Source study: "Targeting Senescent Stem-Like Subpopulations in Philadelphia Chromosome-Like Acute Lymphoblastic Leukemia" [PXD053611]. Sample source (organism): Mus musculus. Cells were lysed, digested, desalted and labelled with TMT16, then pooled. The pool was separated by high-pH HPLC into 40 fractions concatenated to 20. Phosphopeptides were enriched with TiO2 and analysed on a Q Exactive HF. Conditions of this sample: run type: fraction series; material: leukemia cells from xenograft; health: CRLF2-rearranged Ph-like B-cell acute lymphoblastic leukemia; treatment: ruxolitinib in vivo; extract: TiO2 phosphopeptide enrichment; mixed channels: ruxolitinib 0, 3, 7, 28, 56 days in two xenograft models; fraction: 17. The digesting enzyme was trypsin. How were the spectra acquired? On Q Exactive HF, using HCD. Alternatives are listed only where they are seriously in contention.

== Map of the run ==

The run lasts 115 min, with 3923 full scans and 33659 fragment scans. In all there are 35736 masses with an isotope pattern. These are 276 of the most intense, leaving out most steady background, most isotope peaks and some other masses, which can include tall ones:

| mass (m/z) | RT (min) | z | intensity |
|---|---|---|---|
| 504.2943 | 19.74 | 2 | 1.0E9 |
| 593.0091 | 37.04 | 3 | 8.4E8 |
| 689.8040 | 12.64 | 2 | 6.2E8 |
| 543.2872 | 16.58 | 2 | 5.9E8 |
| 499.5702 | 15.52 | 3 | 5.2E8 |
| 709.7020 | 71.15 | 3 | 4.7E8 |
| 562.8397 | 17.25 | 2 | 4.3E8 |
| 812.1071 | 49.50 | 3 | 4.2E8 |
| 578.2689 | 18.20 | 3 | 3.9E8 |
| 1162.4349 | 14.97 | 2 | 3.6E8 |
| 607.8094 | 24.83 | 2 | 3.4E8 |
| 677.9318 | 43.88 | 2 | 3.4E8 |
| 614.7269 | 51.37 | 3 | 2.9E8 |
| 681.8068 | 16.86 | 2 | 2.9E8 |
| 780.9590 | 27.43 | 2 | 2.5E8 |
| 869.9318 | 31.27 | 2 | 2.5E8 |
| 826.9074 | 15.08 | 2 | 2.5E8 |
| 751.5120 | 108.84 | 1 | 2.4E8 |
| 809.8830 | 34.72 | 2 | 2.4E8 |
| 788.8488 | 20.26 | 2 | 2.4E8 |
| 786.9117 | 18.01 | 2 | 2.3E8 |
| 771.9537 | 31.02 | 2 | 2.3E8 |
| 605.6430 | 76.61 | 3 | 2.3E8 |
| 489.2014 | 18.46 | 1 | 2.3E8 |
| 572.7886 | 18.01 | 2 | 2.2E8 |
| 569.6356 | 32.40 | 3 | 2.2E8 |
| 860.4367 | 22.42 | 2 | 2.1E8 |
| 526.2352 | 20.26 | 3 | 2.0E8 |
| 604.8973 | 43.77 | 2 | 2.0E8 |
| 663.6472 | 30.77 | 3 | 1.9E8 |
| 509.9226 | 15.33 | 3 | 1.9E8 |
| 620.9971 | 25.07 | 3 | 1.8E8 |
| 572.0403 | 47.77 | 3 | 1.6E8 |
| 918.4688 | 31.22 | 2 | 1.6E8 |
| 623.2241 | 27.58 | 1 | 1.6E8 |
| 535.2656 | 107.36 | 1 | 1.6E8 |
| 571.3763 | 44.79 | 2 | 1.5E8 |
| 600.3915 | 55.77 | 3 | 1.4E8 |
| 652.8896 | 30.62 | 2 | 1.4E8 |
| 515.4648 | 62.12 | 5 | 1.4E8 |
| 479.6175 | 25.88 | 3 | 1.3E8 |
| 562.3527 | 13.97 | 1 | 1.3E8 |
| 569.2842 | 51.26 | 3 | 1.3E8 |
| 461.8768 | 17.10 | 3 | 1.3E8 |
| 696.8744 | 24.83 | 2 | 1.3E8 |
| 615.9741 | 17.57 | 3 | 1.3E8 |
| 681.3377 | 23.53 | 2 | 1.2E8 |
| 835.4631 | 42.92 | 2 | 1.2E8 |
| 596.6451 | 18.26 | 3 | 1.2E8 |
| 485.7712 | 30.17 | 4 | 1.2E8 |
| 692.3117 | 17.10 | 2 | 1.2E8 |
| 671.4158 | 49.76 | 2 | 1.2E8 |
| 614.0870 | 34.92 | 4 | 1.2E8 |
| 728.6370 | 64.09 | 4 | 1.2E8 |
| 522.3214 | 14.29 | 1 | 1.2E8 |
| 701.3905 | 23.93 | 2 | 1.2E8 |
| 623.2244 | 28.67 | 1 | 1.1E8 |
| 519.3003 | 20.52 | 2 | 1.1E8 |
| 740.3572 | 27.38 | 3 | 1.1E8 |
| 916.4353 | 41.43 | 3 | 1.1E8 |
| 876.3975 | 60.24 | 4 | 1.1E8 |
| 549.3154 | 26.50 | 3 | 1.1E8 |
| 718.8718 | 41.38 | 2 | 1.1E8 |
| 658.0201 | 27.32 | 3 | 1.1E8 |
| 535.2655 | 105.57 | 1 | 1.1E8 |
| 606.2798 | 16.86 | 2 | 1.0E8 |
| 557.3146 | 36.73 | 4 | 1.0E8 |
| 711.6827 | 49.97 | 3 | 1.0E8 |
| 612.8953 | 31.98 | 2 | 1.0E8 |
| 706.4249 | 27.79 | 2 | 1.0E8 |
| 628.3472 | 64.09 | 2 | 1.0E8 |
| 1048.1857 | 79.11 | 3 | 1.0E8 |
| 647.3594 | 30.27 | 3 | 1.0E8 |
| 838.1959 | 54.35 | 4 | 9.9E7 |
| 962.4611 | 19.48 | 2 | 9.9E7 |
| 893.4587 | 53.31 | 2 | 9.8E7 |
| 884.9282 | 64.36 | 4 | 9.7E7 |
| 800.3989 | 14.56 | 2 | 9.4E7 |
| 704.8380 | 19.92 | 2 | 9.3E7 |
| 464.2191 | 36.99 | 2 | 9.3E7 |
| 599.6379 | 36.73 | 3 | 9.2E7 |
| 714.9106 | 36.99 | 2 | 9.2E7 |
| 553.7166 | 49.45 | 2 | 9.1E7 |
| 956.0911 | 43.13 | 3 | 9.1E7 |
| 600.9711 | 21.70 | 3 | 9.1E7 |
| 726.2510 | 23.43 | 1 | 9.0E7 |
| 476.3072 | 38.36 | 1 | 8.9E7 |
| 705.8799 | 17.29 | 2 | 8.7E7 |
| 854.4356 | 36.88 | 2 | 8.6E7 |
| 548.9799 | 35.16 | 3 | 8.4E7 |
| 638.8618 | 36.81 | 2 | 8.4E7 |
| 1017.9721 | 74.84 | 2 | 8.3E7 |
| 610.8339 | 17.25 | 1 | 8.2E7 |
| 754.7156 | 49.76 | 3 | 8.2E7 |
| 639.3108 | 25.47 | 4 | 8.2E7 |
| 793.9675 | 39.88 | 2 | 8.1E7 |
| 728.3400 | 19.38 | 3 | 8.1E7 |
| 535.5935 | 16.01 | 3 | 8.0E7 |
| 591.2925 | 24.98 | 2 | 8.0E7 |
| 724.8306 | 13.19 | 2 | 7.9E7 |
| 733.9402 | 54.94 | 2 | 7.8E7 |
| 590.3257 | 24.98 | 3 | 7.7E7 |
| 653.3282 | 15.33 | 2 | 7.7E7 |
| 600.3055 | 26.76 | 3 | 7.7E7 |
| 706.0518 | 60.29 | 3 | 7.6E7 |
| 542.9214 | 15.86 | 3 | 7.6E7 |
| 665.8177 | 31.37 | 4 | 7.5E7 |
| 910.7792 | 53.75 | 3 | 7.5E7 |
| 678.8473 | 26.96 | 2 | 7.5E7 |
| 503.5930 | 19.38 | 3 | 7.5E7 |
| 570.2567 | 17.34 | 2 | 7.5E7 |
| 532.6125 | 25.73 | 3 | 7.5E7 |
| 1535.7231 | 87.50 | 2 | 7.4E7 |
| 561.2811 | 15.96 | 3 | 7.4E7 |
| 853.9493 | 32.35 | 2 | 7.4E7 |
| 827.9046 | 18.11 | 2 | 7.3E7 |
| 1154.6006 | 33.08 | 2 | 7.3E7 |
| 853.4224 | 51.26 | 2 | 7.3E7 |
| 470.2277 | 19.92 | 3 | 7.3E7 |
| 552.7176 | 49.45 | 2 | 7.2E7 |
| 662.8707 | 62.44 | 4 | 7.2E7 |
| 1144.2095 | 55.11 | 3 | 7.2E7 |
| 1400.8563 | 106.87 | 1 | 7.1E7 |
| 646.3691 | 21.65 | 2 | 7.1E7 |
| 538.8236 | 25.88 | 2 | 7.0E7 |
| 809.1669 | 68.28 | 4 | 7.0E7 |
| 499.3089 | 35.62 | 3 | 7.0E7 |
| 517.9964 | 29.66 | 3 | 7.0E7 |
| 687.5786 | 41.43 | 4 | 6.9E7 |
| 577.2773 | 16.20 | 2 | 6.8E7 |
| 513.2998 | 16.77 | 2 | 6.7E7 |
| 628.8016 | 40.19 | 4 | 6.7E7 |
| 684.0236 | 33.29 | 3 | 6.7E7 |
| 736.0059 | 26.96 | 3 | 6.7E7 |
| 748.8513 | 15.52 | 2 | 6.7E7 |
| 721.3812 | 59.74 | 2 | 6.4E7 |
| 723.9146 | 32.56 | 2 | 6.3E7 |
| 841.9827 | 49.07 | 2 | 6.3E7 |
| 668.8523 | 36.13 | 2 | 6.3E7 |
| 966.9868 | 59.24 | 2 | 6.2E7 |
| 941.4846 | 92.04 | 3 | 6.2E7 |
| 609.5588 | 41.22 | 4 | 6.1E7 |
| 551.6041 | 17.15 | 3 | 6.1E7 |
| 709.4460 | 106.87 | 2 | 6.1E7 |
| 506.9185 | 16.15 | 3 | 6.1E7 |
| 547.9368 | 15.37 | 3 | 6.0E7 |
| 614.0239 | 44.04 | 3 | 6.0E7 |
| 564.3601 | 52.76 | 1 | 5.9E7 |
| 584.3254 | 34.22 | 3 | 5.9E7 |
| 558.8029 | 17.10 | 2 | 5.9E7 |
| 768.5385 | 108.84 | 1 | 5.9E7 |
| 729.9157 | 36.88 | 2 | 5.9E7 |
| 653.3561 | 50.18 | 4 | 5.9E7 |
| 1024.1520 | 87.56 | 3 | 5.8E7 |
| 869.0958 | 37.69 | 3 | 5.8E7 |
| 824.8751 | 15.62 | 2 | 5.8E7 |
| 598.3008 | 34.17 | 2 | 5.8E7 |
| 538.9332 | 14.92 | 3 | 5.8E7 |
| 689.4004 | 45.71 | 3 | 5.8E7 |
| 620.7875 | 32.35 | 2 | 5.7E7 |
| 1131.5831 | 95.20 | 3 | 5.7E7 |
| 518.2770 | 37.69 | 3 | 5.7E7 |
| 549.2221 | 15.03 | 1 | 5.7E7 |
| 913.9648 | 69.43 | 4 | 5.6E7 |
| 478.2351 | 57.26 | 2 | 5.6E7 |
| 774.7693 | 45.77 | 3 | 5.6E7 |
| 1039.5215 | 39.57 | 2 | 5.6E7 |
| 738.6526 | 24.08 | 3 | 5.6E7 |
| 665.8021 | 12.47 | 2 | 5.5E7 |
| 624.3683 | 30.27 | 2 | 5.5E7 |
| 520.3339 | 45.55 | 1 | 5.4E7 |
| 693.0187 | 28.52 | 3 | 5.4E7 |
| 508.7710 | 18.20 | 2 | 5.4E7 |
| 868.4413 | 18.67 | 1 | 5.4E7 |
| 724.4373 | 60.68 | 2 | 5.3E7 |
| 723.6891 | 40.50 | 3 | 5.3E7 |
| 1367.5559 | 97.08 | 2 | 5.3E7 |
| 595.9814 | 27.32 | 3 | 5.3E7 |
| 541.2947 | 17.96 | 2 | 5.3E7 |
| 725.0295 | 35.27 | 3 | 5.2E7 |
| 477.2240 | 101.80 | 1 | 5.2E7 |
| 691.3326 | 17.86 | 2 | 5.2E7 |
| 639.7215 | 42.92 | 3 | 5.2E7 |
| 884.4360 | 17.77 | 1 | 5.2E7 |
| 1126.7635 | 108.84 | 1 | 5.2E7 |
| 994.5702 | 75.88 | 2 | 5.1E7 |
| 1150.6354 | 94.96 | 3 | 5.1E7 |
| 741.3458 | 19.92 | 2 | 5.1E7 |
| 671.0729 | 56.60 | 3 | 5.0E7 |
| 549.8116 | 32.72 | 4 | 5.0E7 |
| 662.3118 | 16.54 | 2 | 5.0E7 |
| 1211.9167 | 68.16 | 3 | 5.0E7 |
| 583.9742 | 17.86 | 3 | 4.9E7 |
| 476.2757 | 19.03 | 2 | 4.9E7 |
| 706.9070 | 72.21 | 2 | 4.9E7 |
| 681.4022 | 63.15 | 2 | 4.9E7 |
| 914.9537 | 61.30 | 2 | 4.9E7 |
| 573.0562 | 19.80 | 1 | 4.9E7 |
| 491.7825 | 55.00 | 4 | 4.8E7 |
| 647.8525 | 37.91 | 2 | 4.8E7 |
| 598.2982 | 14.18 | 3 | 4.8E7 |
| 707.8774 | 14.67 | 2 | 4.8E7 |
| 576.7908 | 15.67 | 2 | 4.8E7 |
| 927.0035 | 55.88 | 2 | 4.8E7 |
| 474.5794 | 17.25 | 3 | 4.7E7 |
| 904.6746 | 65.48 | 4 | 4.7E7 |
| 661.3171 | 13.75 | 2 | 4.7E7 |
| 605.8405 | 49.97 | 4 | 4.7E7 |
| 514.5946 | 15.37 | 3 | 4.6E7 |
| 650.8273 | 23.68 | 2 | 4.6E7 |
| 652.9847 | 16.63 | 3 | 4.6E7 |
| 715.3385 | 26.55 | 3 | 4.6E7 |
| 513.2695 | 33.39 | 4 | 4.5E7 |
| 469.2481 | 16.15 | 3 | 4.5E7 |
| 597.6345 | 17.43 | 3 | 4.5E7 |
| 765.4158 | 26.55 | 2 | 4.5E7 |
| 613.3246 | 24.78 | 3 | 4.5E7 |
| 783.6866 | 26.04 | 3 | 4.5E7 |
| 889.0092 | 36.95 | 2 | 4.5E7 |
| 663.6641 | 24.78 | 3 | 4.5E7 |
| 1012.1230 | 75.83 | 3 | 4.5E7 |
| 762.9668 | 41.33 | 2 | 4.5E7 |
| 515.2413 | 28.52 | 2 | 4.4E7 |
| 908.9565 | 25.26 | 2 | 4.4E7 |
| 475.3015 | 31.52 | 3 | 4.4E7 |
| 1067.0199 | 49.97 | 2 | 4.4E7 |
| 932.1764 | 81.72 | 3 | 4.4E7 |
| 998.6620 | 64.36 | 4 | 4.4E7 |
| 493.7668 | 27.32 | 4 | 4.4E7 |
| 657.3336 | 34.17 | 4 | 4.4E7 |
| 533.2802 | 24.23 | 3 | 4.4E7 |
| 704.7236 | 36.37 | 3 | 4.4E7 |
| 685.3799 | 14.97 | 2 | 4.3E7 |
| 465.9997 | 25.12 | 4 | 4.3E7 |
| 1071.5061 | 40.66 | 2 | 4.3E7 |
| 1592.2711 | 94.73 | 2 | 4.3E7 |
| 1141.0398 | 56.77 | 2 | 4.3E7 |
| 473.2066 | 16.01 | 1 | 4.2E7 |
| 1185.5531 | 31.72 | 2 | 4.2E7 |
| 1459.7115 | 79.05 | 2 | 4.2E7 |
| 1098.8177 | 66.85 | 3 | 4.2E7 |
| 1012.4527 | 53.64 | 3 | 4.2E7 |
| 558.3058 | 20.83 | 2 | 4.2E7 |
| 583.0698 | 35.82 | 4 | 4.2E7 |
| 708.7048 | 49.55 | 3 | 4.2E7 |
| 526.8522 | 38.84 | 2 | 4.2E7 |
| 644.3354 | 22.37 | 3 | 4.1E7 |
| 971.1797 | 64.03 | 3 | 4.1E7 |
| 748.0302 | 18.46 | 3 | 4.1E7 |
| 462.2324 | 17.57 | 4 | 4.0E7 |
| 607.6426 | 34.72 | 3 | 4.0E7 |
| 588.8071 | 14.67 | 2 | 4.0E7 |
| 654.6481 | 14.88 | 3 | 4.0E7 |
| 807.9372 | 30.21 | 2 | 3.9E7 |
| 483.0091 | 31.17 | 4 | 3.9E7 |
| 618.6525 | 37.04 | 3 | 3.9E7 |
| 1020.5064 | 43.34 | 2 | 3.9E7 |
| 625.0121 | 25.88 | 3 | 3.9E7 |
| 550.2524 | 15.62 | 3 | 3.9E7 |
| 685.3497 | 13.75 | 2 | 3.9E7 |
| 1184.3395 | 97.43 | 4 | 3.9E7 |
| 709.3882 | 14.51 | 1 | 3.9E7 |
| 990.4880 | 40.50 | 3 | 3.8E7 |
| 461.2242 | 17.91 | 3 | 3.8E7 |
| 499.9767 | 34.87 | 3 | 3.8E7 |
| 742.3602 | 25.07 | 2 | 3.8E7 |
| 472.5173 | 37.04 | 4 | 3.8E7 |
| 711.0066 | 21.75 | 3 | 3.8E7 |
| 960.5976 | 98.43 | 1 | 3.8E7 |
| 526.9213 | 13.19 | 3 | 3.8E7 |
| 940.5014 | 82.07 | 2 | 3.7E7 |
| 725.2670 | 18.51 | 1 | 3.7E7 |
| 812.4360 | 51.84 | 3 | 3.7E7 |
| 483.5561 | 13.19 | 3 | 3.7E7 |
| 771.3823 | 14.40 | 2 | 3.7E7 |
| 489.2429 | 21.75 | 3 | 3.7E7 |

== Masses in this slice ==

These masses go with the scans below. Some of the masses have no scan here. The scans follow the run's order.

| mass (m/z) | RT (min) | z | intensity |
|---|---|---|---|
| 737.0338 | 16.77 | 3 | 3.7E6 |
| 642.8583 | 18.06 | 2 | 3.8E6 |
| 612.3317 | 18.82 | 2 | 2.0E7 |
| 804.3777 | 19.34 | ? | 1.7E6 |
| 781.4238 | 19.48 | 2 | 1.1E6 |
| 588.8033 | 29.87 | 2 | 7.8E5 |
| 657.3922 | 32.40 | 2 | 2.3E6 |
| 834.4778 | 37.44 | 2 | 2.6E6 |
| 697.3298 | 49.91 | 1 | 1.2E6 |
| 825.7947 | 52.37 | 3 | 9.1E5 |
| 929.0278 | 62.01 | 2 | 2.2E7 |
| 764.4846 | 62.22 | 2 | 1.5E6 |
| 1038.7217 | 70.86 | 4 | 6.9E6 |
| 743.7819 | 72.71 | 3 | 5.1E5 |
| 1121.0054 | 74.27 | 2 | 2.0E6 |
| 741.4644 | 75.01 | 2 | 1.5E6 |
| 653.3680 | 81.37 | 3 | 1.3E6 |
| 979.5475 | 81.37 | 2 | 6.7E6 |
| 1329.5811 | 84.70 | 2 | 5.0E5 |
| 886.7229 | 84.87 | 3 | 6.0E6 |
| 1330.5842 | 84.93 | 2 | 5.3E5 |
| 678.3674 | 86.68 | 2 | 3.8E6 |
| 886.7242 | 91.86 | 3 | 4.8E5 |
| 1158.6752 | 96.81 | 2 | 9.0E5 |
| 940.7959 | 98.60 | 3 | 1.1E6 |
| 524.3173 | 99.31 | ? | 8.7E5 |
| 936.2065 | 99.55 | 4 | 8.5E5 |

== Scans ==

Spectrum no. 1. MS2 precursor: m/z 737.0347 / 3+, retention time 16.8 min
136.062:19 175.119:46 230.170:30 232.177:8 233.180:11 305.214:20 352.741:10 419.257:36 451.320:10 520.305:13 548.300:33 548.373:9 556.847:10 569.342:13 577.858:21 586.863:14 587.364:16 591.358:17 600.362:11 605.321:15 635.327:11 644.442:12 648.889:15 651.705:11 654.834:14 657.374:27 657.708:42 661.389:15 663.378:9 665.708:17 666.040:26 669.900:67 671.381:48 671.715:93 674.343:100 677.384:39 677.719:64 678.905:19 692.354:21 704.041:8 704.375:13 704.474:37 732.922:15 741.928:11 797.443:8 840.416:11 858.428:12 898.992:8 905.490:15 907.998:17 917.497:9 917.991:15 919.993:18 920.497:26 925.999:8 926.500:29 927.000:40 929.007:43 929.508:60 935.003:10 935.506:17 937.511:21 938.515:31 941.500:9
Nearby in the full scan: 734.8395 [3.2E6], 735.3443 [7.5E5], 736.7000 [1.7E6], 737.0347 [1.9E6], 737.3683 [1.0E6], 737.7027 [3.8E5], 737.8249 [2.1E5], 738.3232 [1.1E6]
Likeliest peptide: (tmtpro)-NEGS(ph)PSPRQS(ph)PK(tmtpro)R selected as M+1
ID confidence: doubtful
Other contenders: (tmtpro)-NEGSPS(ph)PRQS(ph)PK(tmtpro)R selected as M+1, doubtful; (tmtpro)-NEGS(ph)PS(ph)PRQSPK(tmtpro)R selected as M+1, doubtful
Too few site-determining ions to place the modification firmly.
Peak annotations (top candidate): y1 175.119 | cleaved tag 305.214 | y3(2+) 352.741 | b1 419.257 | a2 520.305 | b2 548.300 | y7-98(2+) 577.858 | b3 605.321 | y9-98(2+) 669.900 | b4-98 674.343 | parent-98(3+) 704.041 | parent-98(3+) iso1 704.375 | y3 704.474 | b6-98 858.428

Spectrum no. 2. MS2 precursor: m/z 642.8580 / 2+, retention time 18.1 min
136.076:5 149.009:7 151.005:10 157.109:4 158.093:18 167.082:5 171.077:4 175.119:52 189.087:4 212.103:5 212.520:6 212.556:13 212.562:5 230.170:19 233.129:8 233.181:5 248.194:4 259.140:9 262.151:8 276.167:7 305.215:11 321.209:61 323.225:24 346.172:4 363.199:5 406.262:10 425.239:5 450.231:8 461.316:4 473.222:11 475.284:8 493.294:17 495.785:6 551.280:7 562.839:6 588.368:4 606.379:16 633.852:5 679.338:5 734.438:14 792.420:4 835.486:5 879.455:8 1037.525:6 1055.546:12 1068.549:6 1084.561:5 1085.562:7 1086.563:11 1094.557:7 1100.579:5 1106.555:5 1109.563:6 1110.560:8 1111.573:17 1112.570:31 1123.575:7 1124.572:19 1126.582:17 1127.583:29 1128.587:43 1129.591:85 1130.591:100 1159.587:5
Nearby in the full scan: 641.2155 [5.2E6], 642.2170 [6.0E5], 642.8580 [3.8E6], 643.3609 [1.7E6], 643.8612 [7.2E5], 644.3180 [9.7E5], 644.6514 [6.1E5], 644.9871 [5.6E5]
Likeliest peptide: (tmtpro)-TSLQTSSTR
ID confidence: confident
Other contenders: none
Peak annotations: y1-18 157.109 | y1-17 158.093 | y1 175.119 | y2-17 259.140 | y2 276.167 | cleaved tag 305.215 | y3-17 346.172 | y3 363.199 | b1 406.262 | y4 450.231 | b2-18 475.284 | b2 493.294 | y5 551.280 | b3-18 588.368 | b3 606.379 | parent-18(2+) 633.852 | y6 679.338 | b4 734.438 | y7 792.420 | b5 835.486 | y8 879.455

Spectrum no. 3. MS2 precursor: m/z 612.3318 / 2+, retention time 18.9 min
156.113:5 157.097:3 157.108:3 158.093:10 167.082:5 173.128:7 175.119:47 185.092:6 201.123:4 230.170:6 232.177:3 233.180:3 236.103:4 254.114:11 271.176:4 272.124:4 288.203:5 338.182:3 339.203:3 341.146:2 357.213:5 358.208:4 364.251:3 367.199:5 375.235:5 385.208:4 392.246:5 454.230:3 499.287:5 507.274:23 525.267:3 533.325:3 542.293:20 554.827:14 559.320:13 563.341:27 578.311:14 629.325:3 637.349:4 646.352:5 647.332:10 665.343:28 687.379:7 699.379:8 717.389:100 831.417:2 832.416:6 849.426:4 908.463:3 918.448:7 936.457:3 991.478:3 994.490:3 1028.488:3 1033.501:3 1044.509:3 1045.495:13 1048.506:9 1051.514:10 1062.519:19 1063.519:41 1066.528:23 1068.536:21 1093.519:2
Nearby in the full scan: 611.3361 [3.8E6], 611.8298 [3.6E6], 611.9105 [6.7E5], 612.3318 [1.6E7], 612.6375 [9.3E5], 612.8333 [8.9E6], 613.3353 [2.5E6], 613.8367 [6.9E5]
Likeliest peptide: (tmtpro)-SDASPSSIR
ID confidence: confident
Other contenders: none
Peak annotations: internal-SP-28 157.097 | y1-18 157.108 | y1-17 158.093 | internal-SP-18 167.082 | internal-SI-28 173.128 | y1 175.119 | internal-SP 185.092 | internal-SI 201.123 | internal-SPS-18 254.114 | y2-17 271.176 | internal-SPS 272.124 | y2 288.203 | y3-17 358.208 | a1 364.251 | y3 375.235 | internal-PSSI 385.208 | b1 392.246 | b2 507.274 | y5-17 542.293 | y5 559.320 | b3 578.311 | y6-17 629.325 | a4 637.349 | y6 646.352 | b4-18 647.332 | b4 665.343 | y7-18 699.379 | y7 717.389 | b6-18 831.417 | y8 832.416 | b6 849.426 | a7 908.463 | b7-18 918.448 | b7 936.457

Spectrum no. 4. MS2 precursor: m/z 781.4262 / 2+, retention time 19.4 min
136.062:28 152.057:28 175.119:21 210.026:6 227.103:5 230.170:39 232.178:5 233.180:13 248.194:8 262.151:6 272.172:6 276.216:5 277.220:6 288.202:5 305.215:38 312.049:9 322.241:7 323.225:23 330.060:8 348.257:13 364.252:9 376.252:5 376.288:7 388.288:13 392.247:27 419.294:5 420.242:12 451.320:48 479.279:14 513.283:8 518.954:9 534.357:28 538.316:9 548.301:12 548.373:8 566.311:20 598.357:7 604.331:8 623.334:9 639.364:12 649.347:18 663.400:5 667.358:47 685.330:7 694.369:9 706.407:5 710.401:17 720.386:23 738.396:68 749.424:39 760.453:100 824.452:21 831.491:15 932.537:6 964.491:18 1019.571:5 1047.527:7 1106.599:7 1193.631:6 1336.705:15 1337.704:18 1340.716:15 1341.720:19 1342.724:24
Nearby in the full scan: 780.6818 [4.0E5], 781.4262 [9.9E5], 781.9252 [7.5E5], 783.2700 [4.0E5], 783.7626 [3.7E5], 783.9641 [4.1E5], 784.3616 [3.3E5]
Likeliest peptide: (tmtpro)-SSSTAPEM(ox)K(tmtpro)
ID confidence: confident
Other contenders: none
Peak annotations: cleaved tag 305.215 | a1 364.252 | b1 392.247 | y1 451.320 | b2 479.279 | y2-64 534.357 | a3 538.316 | b3-18 548.301 | b3 566.311 | y2 598.357 | a4 639.364 | b4-18 649.347 | y3-64 663.400 | b4 667.358 | a5 710.401 | b5-18 720.386 | b5 738.396 | parent-64(2+) 749.424 | y4-64 760.453 | y4 824.452 | y5-64 831.491 | y6-64 932.537 | b7 964.491 | y7-64 1019.571 | b8-64 1047.527 | y8-64 1106.599

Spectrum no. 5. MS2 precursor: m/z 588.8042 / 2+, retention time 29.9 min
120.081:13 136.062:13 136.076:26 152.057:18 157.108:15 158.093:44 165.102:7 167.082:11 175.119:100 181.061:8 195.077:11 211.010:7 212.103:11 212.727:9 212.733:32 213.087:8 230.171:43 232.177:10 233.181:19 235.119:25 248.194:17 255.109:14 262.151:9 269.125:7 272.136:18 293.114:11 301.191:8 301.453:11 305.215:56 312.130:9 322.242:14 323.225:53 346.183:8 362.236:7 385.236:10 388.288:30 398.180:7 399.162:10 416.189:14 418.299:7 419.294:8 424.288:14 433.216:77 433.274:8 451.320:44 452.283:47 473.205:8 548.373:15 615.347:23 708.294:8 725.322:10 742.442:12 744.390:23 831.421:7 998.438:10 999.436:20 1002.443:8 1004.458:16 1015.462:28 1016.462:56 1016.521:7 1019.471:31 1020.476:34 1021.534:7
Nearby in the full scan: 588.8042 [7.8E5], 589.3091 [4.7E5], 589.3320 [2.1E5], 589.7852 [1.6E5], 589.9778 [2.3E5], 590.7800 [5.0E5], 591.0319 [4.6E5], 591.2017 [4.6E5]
Likeliest peptide: (tmtpro)-FYESGNR
ID confidence: confident
Other contenders: none
Peak annotations: imm(F) 120.081 | imm(Y) 136.076 | y1-18 157.108 | y1-17 158.093 | y1 175.119 | y2-17 272.136 | cleaved tag 305.215 | y3 346.183 | y4-17 416.189 | a1 424.288 | y4 433.216 | b1 452.283 | b2 615.347 | y6-17 708.294 | y6 725.322 | b3 744.390 | b4 831.421

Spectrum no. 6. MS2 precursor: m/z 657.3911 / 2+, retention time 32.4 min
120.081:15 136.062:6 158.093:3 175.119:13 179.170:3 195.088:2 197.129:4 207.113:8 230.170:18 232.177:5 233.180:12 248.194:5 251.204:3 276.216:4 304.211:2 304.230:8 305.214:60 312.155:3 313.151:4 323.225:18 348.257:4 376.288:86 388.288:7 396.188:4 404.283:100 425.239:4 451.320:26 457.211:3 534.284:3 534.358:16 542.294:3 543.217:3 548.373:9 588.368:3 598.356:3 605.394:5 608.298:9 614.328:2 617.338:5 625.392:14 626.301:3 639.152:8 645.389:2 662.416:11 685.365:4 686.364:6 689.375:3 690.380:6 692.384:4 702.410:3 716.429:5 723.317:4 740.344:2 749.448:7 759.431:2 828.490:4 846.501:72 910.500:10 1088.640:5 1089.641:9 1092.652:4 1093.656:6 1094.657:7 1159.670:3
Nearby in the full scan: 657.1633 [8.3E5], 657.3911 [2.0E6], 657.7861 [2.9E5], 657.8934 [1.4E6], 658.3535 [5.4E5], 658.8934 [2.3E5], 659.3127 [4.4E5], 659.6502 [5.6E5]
Likeliest peptide: (tmtpro)-VPSGAM(ox)K(tmtpro)
ID confidence: leaning
Other contenders: none
Peak annotations: cleaved tag 305.214 | internal-PSGA 313.151 | a1 376.288 | b1 404.283 | y1 451.320 | y2-64 534.358 | b3 588.368 | y2 598.356 | y3-64 605.394 | parent-64(2+) 625.392 | b4 645.389 | y4-64 662.416 | b5 716.429 | y5-64 749.448 | y6-64 846.501 | y6 910.500

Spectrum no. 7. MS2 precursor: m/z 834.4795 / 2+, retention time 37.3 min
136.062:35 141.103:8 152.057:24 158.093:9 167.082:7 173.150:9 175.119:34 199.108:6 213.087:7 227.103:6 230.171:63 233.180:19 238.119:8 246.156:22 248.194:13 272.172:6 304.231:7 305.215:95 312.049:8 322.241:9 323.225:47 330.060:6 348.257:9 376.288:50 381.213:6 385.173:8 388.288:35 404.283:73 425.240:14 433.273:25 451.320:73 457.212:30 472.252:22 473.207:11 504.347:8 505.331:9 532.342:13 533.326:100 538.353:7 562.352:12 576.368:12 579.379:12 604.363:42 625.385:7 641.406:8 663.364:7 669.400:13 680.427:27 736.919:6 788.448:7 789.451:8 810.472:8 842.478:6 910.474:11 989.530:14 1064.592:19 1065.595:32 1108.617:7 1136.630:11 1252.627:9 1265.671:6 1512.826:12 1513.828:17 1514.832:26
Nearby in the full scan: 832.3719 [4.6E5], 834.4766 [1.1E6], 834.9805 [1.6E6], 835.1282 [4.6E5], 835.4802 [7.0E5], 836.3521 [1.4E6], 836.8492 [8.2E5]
Likeliest peptide: (tmtpro)-VEAPSAETQK(tmtpro)
ID confidence: confident
Other contenders: none
Peak annotations: cleaved tag 305.215 | a1 376.288 | internal-EAPS 385.173 | b1 404.283 | y1 451.320 | a2 505.331 | b2 533.326 | y2-17 562.352 | a3 576.368 | y2 579.379 | b3 604.363 | y3 680.427 | b5 788.448 | y7 1064.592

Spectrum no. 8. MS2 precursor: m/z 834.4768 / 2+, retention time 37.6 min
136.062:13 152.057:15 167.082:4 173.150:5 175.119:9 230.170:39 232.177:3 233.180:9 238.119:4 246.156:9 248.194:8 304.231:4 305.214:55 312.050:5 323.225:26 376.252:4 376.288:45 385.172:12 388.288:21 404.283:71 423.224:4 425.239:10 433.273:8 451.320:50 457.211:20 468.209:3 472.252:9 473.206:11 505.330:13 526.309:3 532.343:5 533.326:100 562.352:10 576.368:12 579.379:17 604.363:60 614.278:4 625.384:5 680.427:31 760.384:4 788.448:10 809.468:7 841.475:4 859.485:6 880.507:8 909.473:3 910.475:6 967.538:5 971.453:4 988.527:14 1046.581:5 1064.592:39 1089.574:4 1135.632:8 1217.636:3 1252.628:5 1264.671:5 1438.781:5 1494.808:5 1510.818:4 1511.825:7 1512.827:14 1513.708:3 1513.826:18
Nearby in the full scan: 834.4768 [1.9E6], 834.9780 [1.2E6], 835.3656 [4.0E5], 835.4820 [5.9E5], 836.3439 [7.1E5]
Same precursor as scan 7 and at about the same time. Recurring here: scan 7's b1, b2, b3, b5, y1, y2, y3 and y7.
Likeliest peptide: (tmtpro)-VEAPSAETQK(tmtpro)
ID confidence: confident
Other contenders: none
Peak annotations: cleaved tag 305.214 | a1 376.288 | internal-EAPS 385.172 | b1 404.283 | y1 451.320 | a2 505.330 | b2 533.326 | y2-17 562.352 | a3 576.368 | y2 579.379 | b3 604.363 | internal-PSAETQ 614.278 | y3 680.427 | b5 788.448 | y4 809.468 | b6-18 841.475 | b6 859.485 | y5 880.507 | y6 967.538 | b7 988.527 | y7-18 1046.581 | y7 1064.592 | b8 1089.574 | y8 1135.632 | b9 1217.636 | y9 1264.671

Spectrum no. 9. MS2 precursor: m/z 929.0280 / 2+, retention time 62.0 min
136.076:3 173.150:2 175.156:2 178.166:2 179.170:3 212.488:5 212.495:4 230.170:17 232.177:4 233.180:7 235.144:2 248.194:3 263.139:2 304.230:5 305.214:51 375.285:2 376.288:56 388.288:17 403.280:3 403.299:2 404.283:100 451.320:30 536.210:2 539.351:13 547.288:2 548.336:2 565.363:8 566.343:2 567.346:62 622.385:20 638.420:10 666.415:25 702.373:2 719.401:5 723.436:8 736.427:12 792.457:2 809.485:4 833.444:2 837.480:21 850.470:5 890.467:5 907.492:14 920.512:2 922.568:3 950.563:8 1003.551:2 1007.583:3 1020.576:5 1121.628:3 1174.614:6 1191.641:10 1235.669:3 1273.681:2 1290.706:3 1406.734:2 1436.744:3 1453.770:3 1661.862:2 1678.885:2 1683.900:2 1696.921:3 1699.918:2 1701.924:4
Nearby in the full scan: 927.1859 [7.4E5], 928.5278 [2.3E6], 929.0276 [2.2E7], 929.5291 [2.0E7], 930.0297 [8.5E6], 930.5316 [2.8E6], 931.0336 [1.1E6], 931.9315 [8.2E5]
Likeliest peptide: (tmtpro)-VYVGNLGNNGNK(tmtpro)
ID confidence: confident
Other contenders: none
Peak annotations: imm(Y) 136.076 | internal-YV-28 235.144 | internal-YV 263.139 | cleaved tag 305.214 | a1 376.288 | b1 404.283 | y1 451.320 | a2 539.351 | y2-17 548.336 | y2 565.363 | b2 567.346 | y3 622.385 | a3 638.420 | b3 666.415 | y4-17 719.401 | b4 723.436 | y4 736.427 | a5 809.485 | y5-17 833.444 | b5 837.480 | y5 850.470 | y6-17 890.467 | y6 907.492 | parent-17(2+) 920.512 | a6 922.568 | b6 950.563 | y7-17 1003.551 | b7 1007.583 | y7 1020.576 | b8 1121.628 | y9-17 1174.614 | y9 1191.641 | b9 1235.669 | y10-17 1273.681 | y10 1290.706 | b11 1406.734 | y11-17 1436.744 | y11 1453.770

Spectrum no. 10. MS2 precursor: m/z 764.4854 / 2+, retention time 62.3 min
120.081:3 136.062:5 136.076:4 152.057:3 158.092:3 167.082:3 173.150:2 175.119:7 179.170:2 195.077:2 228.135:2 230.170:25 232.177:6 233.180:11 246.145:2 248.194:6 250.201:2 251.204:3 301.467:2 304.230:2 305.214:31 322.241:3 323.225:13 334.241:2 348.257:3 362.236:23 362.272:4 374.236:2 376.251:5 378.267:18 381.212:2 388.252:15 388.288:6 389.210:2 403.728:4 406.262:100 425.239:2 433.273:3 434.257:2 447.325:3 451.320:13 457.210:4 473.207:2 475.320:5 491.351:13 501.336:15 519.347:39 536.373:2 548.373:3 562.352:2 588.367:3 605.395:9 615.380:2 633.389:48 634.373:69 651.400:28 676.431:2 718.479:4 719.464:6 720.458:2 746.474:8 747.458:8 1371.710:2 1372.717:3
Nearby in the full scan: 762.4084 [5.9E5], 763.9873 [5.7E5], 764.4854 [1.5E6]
Likeliest peptide: not identified

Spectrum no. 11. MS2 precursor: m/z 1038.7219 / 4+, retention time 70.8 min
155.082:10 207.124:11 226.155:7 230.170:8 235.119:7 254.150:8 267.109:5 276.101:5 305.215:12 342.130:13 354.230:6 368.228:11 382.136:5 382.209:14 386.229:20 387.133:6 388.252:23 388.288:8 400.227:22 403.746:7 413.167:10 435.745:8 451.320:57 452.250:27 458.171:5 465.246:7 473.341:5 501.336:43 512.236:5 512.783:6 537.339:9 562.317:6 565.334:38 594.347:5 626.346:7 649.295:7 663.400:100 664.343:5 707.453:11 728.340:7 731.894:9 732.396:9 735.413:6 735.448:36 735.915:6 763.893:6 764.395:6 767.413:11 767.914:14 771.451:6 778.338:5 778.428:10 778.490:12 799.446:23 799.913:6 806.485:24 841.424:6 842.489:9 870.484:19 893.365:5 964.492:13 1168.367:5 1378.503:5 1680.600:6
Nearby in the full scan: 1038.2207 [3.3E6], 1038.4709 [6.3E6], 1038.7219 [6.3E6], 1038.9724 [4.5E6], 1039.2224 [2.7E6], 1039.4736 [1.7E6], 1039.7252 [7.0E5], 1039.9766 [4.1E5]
Likeliest peptide: not identified

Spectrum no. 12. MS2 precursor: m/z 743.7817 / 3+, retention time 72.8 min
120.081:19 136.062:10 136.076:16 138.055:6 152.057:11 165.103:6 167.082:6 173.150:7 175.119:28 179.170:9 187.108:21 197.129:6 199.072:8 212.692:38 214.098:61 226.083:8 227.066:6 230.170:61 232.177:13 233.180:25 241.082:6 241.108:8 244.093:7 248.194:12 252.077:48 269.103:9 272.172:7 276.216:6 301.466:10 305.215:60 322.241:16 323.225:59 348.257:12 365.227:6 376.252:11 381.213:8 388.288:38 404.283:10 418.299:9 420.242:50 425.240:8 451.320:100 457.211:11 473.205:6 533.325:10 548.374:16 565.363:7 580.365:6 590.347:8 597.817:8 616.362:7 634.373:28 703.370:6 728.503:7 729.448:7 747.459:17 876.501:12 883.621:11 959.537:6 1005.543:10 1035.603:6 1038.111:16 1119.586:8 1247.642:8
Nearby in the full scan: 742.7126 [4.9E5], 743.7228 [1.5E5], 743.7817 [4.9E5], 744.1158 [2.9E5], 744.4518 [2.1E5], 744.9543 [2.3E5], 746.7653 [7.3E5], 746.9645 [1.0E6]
Likeliest peptide: (tmtpro)-DLTLEENQVK(tmtpro)K(tmtpro)
ID confidence: confident
Other contenders: none
Peak annotations: cleaved tag 305.215 | b1 420.242 | y1 451.320 | b2 533.325 | b3-18 616.362 | b3 634.373 | b4-18 729.448 | b4 747.459 | b5 876.501 | y2 883.621 | b6 1005.543 | b7 1119.586 | b8 1247.642

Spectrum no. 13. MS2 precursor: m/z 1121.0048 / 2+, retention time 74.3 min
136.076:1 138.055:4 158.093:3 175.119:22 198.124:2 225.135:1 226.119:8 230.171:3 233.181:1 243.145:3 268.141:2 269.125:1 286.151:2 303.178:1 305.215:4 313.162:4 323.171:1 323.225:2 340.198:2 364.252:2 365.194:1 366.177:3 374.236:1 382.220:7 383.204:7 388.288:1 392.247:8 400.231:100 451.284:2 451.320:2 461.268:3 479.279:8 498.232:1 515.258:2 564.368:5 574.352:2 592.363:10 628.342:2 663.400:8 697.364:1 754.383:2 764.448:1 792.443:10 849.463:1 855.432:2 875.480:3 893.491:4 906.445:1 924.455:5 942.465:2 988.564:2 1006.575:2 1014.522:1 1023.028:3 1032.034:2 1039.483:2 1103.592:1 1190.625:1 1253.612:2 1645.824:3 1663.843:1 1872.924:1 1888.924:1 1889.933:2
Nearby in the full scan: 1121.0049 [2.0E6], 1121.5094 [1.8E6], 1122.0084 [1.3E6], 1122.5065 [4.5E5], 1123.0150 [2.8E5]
Likeliest peptide: (tmtpro)-SSLAETLDS(ph)TGS(ph)LDPQR
ID confidence: leaning
Other contenders: (tmtpro)-SSLAET(ph)LDSTGS(ph)LDPQR, doubtful
Too few site-determining ions to place the modification firmly.
Peak annotations (top candidate): y1-17 158.093 | y1 175.119 | internal-PQ-28 198.124 | internal-PQ 226.119 | y2-17 286.151 | y2 303.178 | cleaved tag 305.215 | a1 364.252 | y3-18 382.220 | y3-17 383.204 | b1 392.247 | y3 400.231 | a2 451.284 | b2-18 461.268 | b2 479.279 | y4-17 498.232 | y4 515.258 | a3 564.368 | b3-18 574.352 | b3 592.363 | y5 628.342 | b4 663.400 | y6-98 697.364 | y7-98 754.383 | a5 764.448 | b5 792.443 | y8-98 855.432 | b6-18 875.480 | b6 893.491 | b7-18 988.564 | b7 1006.575 | b8-18 1103.592 | b9-98 1190.625

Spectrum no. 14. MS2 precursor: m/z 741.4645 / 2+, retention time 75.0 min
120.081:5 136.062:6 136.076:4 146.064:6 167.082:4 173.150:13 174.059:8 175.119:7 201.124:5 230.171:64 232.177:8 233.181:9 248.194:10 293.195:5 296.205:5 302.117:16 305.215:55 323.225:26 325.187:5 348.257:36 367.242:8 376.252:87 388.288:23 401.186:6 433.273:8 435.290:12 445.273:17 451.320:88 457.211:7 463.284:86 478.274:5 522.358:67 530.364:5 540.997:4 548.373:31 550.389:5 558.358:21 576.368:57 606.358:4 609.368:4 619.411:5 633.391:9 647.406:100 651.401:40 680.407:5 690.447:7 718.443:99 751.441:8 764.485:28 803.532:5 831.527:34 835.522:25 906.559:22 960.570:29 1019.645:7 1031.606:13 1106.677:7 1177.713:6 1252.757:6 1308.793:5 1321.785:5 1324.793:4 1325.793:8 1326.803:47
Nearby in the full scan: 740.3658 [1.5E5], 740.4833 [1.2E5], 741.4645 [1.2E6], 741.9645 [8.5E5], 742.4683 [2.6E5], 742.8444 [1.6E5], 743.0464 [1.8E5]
Likeliest peptide: (tmtpro)-ASIAALEAK(tmtpro)
ID confidence: confident
Other contenders: none
Peak annotations: internal-SI 201.124 | cleaved tag 305.215 | a1 348.257 | b1 376.252 | a2 435.290 | b2-18 445.273 | y1 451.320 | b2 463.284 | y2 522.358 | a3 548.373 | b3-18 558.358 | b3 576.368 | a4 619.411 | y3-18 633.391 | b4 647.406 | y3 651.401 | a5 690.447 | b5 718.443 | y4 764.485 | a6 803.532 | b6 831.527 | y5 835.522 | y6 906.559 | b7 960.570 | y7 1019.645 | b8 1031.606 | y8 1106.677

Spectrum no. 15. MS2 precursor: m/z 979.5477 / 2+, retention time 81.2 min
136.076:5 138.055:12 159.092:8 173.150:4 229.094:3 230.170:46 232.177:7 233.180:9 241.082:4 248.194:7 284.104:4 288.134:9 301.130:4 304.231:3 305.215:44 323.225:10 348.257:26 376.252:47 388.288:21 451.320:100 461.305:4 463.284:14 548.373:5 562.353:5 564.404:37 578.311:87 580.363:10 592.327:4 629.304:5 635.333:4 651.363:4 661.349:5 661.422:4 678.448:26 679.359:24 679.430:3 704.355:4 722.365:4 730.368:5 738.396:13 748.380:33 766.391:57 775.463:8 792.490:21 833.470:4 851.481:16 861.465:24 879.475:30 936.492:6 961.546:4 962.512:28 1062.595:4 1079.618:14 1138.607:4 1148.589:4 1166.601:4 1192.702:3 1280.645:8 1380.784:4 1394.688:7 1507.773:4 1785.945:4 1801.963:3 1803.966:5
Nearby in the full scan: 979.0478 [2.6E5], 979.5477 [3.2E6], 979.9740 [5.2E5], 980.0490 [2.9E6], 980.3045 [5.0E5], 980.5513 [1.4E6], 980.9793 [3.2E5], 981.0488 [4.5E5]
Likeliest peptide: (tmtpro)-ASDTSITWNNLK(tmtpro)
ID confidence: confident
Other contenders: none
Peak annotations: imm(W) 159.092 | internal-NN 229.094 | internal-TW 288.134 | internal-WN 301.130 | cleaved tag 305.215 | a1 348.257 | b1 376.252 | y1 451.320 | b2 463.284 | y2 564.404 | b3 578.311 | a4 651.363 | b4-18 661.349 | y3-17 661.422 | y3 678.448 | b4 679.359 | a5 738.396 | b5-18 748.380 | b5 766.391 | y4-17 775.463 | y4 792.490 | a6 851.481 | b6-18 861.465 | b6 879.475 | y5-17 961.546 | b7-18 962.512 | y6-17 1062.595 | y6 1079.618 | a8 1138.607 | b8-18 1148.589 | b8 1166.601 | y7 1192.702 | b9 1280.645 | y9 1380.784 | b10 1394.688 | b11 1507.773

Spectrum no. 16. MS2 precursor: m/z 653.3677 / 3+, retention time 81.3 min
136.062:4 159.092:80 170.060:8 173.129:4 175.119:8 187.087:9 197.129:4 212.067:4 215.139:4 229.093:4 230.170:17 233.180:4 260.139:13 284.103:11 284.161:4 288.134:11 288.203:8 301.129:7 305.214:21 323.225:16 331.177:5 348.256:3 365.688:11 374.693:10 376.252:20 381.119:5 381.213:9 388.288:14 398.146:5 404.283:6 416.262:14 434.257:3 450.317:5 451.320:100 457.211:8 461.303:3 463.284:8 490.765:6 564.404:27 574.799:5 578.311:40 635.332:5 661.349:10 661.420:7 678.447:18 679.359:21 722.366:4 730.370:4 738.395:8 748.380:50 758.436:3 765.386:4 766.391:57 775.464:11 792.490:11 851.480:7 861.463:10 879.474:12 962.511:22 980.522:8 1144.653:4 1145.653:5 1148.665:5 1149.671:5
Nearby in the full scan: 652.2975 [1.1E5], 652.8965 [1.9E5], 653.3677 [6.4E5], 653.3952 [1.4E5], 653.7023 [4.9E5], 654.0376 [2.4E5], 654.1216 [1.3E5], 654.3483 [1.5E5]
Same neutral mass as scan 15, at another charge and at about the same time. Recurring here: scan 15's b3, b4, b5, b6, y1, y2, y3 and y4.
Likeliest peptide: (tmtpro)-ASDTSITWNNLK(tmtpro)
ID confidence: confident
Other contenders: none
Peak annotations: imm(W) 159.092 | internal-IT-18 197.129 | internal-IT 215.139 | internal-NN 229.093 | internal-TW-28 260.139 | internal-TW 288.134 | internal-WN 301.129 | cleaved tag 305.214 | a1 348.256 | b1 376.252 | y1 451.320 | b2 463.284 | y2 564.404 | b3 578.311 | b4-18 661.349 | y3-17 661.420 | y3 678.447 | b4 679.359 | a5 738.395 | b5-18 748.380 | b5 766.391 | y4-17 775.464 | y4 792.490 | a6 851.480 | b6-18 861.463 | b6 879.474 | b7-18 962.511 | b7 980.522

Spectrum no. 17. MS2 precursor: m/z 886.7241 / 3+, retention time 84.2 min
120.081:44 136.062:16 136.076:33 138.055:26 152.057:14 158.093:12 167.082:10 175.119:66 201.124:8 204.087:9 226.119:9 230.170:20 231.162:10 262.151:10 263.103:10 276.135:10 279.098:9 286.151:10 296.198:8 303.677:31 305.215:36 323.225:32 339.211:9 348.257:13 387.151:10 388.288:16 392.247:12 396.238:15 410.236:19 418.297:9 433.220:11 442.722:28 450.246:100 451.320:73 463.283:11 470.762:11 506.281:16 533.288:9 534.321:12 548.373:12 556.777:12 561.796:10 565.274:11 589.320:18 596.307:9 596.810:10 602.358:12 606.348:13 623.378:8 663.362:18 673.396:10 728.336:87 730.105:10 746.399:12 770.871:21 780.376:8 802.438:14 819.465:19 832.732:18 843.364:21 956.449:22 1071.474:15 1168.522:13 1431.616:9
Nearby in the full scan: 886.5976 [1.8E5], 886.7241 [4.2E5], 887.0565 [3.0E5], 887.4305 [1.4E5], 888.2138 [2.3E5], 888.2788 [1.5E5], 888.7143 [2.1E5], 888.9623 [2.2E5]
Likeliest peptide: (tmtpro)-RSAAEM(ox)YGSS(ph)FDLDYDFQR
ID confidence: tentative
Other contenders: (tmtpro)-RSAAEM(ox)YGS(ph)SFDLDYDFQR, tentative; (tmtpro)-RSAAEM(ox)Y(ph)GSSFDLDYDFQR, doubtful
Too few site-determining ions to place the modification firmly.
Peak annotations (top candidate): imm(F) 120.081 | imm(Y) 136.076 | y1-17 158.093 | y1 175.119 | b1(2+) 231.162 | internal-FD 263.103 | internal-FQ 276.135 | internal-DY 279.098 | y2-17 286.151 | cleaved tag 305.215 | b5(2+) 410.236 | y3-17 433.220 | y3 450.246 | b7-17(2+) 556.777 | y4 565.274 | b3-17 602.358 | b4-17 673.396 | y5 728.336 | b5-17 802.438 | b5 819.465 | y6 843.364 | y7 956.449 | y8 1071.474 | y12-98 1431.616

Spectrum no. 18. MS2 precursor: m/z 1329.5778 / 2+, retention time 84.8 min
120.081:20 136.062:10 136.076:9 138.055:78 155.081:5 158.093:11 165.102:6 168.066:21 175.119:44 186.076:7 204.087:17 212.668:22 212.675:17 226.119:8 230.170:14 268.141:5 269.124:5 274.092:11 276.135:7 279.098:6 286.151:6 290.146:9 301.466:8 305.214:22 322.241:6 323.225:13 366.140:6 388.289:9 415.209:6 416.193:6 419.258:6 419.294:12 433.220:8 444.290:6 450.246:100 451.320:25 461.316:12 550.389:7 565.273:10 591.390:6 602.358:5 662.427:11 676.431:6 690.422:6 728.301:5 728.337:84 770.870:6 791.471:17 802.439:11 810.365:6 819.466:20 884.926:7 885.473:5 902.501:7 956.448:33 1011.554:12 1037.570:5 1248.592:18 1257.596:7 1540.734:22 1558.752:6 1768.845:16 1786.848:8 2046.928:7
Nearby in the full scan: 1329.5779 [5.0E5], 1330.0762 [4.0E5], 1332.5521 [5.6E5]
Likeliest peptide: (tmtpro)-RSAAEM(ox)YGSS(ph)FDLDYDFQR
ID confidence: tentative
Other contenders: (tmtpro)-RSAAEM(ox)YGS(ph)SFDLDYDFQR, tentative; (tmtpro)-RSAAEM(ox)Y(ph)GSSFDLDYDFQR, doubtful
Too few site-determining ions to place the modification firmly.
Peak annotations (top candidate): imm(F) 120.081 | imm(Y) 136.076 | y1-17 158.093 | y1 175.119 | internal-FQ 276.135 | internal-DY 279.098 | y2-17 286.151 | cleaved tag 305.214 | y3-17 433.220 | y3 450.246 | b1 461.316 | y4 565.273 | a3 591.390 | b3-17 602.358 | a4 662.427 | b4 690.422 | y5 728.337 | a5 791.471 | b5-17 802.439 | b5 819.466 | b6-64 902.501 | y7 956.448

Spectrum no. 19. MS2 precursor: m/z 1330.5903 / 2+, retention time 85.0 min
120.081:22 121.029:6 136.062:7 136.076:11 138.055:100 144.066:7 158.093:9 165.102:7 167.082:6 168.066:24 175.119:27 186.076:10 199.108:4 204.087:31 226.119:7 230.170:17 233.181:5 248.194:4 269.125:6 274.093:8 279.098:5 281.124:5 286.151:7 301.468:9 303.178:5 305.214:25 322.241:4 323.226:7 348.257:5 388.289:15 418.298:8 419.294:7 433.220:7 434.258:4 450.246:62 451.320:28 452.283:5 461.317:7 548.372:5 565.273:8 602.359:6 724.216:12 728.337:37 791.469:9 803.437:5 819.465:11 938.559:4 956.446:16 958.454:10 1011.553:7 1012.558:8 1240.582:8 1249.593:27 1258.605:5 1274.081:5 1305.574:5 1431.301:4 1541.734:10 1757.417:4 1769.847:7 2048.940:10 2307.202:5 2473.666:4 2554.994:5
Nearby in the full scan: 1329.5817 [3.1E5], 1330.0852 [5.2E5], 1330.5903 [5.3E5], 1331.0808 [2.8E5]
Likeliest peptide: (tmtpro)-RSAAEM(ox)YGS(ph)SFDLDYDFQR selected as M+2
ID confidence: leaning
Other contenders: (tmtpro)-RSAAEM(ox)Y(ph)GSSFDLDYDFQR selected as M+2, doubtful
Too few site-determining ions to place the modification firmly.
Peak annotations (top candidate): imm(F) 120.081 | imm(Y) 136.076 | y1-17 158.093 | y1 175.119 | y2-17 286.151 | y2 303.178 | cleaved tag 305.214 | y3-17 433.220 | y3 450.246 | b1 461.317 | y4 565.273 | b3-17 602.359 | y5 728.337 | a5 791.469 | b5 819.465 | y7 956.446 | y10 1305.574

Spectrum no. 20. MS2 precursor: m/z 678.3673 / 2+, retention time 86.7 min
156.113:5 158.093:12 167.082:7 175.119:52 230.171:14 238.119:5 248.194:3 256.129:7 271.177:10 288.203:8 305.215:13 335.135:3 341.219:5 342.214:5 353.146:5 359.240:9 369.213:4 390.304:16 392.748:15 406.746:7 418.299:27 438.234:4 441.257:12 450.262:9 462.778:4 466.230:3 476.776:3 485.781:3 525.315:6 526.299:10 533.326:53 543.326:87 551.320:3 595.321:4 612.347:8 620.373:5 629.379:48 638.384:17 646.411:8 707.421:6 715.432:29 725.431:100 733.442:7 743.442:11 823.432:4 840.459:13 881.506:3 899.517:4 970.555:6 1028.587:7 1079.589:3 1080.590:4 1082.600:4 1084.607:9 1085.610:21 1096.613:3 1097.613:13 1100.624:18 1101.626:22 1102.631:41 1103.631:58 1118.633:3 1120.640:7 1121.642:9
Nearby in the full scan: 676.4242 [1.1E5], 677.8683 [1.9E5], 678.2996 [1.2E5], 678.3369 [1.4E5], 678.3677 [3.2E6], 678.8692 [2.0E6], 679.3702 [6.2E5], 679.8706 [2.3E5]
Likeliest peptide: (tmtpro)-IDIS(ph)PSALR
ID confidence: confident
Other contenders: none
Peak annotations: y1-17 158.093 | y1 175.119 | internal-PSA-18 238.119 | internal-PSA 256.129 | y2-17 271.177 | y2 288.203 | cleaved tag 305.215 | y3-17 342.214 | y3 359.240 | internal-PSAL 369.213 | a1 390.304 | b1 418.299 | y5-18 525.315 | y5-17 526.299 | b2 533.326 | y5 543.326 | y6-98 612.347 | parent-98(2+) 629.379 | b3 646.411 | b4-98 715.432 | y7-98 725.431 | y8-98 840.459 | b6-98 899.517 | b7-98 970.555

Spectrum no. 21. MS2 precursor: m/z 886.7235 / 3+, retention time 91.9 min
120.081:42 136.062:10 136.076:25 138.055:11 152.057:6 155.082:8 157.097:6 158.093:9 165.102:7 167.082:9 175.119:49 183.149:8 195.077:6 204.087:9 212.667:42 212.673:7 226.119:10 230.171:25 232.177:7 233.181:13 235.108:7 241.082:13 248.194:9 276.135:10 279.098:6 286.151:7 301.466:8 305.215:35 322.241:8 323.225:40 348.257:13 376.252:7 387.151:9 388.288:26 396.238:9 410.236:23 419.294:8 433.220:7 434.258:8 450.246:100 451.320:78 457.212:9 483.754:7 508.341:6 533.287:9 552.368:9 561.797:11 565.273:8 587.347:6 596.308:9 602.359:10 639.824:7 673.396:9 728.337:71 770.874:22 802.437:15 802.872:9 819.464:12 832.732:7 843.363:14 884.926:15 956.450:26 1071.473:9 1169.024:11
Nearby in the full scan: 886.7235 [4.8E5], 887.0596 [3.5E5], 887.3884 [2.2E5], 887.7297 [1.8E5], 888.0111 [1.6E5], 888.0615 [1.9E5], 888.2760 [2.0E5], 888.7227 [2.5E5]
Likeliest peptide: (tmtpro)-RSAAEM(ox)YGS(ph)SFDLDYDFQR
ID confidence: tentative
Other contenders: (tmtpro)-RSAAEM(ox)YGSS(ph)FDLDYDFQR, tentative
Too few site-determining ions to place the modification firmly.
Peak annotations (top candidate): imm(F) 120.081 | imm(Y) 136.076 | y1-17 158.093 | y1 175.119 | internal-SF 235.108 | internal-FQ 276.135 | internal-DY 279.098 | y2-17 286.151 | cleaved tag 305.215 | b5(2+) 410.236 | y3-17 433.220 | y3 450.246 | b6(2+) 483.754 | y4 565.273 | b3-17 602.359 | b4-17 673.396 | y5 728.337 | b5-17 802.437 | b12-98(2+) 802.872 | b5 819.464 | y6 843.363 | y7 956.450 | y8 1071.473

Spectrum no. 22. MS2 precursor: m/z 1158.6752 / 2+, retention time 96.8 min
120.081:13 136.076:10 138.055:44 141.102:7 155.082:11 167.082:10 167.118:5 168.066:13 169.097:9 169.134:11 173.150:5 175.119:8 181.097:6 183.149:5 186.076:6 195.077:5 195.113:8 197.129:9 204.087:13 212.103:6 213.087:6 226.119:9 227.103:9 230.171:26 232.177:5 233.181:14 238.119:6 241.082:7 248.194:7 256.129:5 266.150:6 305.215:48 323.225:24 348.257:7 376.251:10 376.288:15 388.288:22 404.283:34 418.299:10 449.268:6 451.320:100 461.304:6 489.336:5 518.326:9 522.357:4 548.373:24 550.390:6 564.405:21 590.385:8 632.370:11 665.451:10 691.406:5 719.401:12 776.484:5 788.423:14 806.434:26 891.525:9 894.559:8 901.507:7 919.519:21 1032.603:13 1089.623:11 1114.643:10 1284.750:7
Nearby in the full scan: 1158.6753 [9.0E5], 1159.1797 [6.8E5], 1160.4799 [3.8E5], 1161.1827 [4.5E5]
Likeliest peptide: (tmtpro)-VNNSSLIGLGYTQTLK(tmtpro)
ID confidence: confident
Other contenders: none
Peak annotations: imm(Y) 136.076 | cleaved tag 305.215 | a1 376.288 | b1 404.283 | y1 451.320 | b2 518.326 | y2 564.405 | b3 632.370 | y3 665.451 | a4 691.406 | b4 719.401 | y4-17 776.484 | b5-18 788.423 | b5 806.434 | a6 891.525 | y5 894.559 | b6-18 901.507 | b6 919.519 | b7 1032.603 | b8 1089.623 | y7 1114.643 | y9 1284.750

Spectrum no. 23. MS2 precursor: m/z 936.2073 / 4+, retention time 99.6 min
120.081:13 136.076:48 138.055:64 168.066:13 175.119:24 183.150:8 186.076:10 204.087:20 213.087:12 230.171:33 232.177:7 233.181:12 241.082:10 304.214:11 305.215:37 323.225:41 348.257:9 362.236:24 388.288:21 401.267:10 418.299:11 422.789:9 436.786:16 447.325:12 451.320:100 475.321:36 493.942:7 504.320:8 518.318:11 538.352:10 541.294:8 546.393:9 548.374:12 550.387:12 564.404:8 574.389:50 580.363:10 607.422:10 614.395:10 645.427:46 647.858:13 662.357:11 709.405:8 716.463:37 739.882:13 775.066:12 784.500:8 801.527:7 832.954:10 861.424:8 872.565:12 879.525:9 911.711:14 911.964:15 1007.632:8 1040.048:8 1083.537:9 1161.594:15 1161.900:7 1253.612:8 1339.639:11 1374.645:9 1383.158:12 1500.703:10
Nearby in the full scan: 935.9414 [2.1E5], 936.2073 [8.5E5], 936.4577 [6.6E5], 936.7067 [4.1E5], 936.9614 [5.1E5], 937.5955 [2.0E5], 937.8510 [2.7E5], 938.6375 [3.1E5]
Likeliest peptide: (tmtpro)-RGLVAAYSGDS(ph)DNEEELVERLESEEEK(tmtpro)
ID confidence: fairly confident
Other contenders: none
Peak annotations: imm(Y) 136.076 | cleaved tag 305.215 | b5(2+) 401.267 | b6(2+) 436.786 | y1 451.320 | b7(2+) 518.318 | y2 580.363 | b3-17 614.395 | b10(2+) 647.858 | y8(2+) 662.357 | y3 709.405 | b12-98(2+) 739.882 | b5-17 784.500 | b5 801.527 | y11(2+) 832.954 | b14-98(2+) 861.424 | b6 872.565 | parent-98(4+) 911.711 | parent-98(4+) iso1 911.964 | y15(2+) 1083.537

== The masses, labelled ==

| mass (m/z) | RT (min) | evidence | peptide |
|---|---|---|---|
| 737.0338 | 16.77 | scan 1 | (tmtpro)-NEGS(ph)PSPRQS(ph)PK(tmtpro)R selected as M+1 (only a guess) |
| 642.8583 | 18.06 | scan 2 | (tmtpro)-TSLQTSSTR |
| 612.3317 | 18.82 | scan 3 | (tmtpro)-SDASPSSIR |
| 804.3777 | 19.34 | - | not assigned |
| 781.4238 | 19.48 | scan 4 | (tmtpro)-SSSTAPEM(ox)K(tmtpro) |
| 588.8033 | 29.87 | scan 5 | (tmtpro)-FYESGNR |
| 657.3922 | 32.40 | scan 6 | (tmtpro)-VPSGAM(ox)K(tmtpro) (uncertain) |
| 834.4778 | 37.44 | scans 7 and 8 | (tmtpro)-VEAPSAETQK(tmtpro) |
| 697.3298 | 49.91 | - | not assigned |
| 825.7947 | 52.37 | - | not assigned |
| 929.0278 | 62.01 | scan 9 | (tmtpro)-VYVGNLGNNGNK(tmtpro) |
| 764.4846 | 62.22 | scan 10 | not assigned |
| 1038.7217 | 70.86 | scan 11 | not assigned |
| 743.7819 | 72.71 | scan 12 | (tmtpro)-DLTLEENQVK(tmtpro)K(tmtpro) |
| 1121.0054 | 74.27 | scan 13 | (tmtpro)-SSLAETLDS(ph)TGS(ph)LDPQR (site uncertain) |
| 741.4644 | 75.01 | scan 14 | (tmtpro)-ASIAALEAK(tmtpro) |
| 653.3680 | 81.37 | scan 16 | (tmtpro)-ASDTSITWNNLK(tmtpro) |
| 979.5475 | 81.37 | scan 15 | (tmtpro)-ASDTSITWNNLK(tmtpro) |
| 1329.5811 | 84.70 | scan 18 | (tmtpro)-RSAAEM(ox)YGSS(ph)FDLDYDFQR (site uncertain) |
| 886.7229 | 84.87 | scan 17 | (tmtpro)-RSAAEM(ox)YGSS(ph)FDLDYDFQR (site uncertain) |
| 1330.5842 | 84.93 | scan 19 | (tmtpro)-RSAAEM(ox)YGS(ph)SFDLDYDFQR selected as M+2 (site uncertain) |
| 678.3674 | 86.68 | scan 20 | (tmtpro)-IDIS(ph)PSALR |
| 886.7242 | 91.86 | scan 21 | (tmtpro)-RSAAEM(ox)YGS(ph)SFDLDYDFQR (site uncertain) |
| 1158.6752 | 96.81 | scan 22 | (tmtpro)-VNNSSLIGLGYTQTLK(tmtpro) |
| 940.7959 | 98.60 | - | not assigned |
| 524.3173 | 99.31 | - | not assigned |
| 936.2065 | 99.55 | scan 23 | (tmtpro)-RGLVAAYSGDS(ph)DNEEELVERLESEEEK(tmtpro) |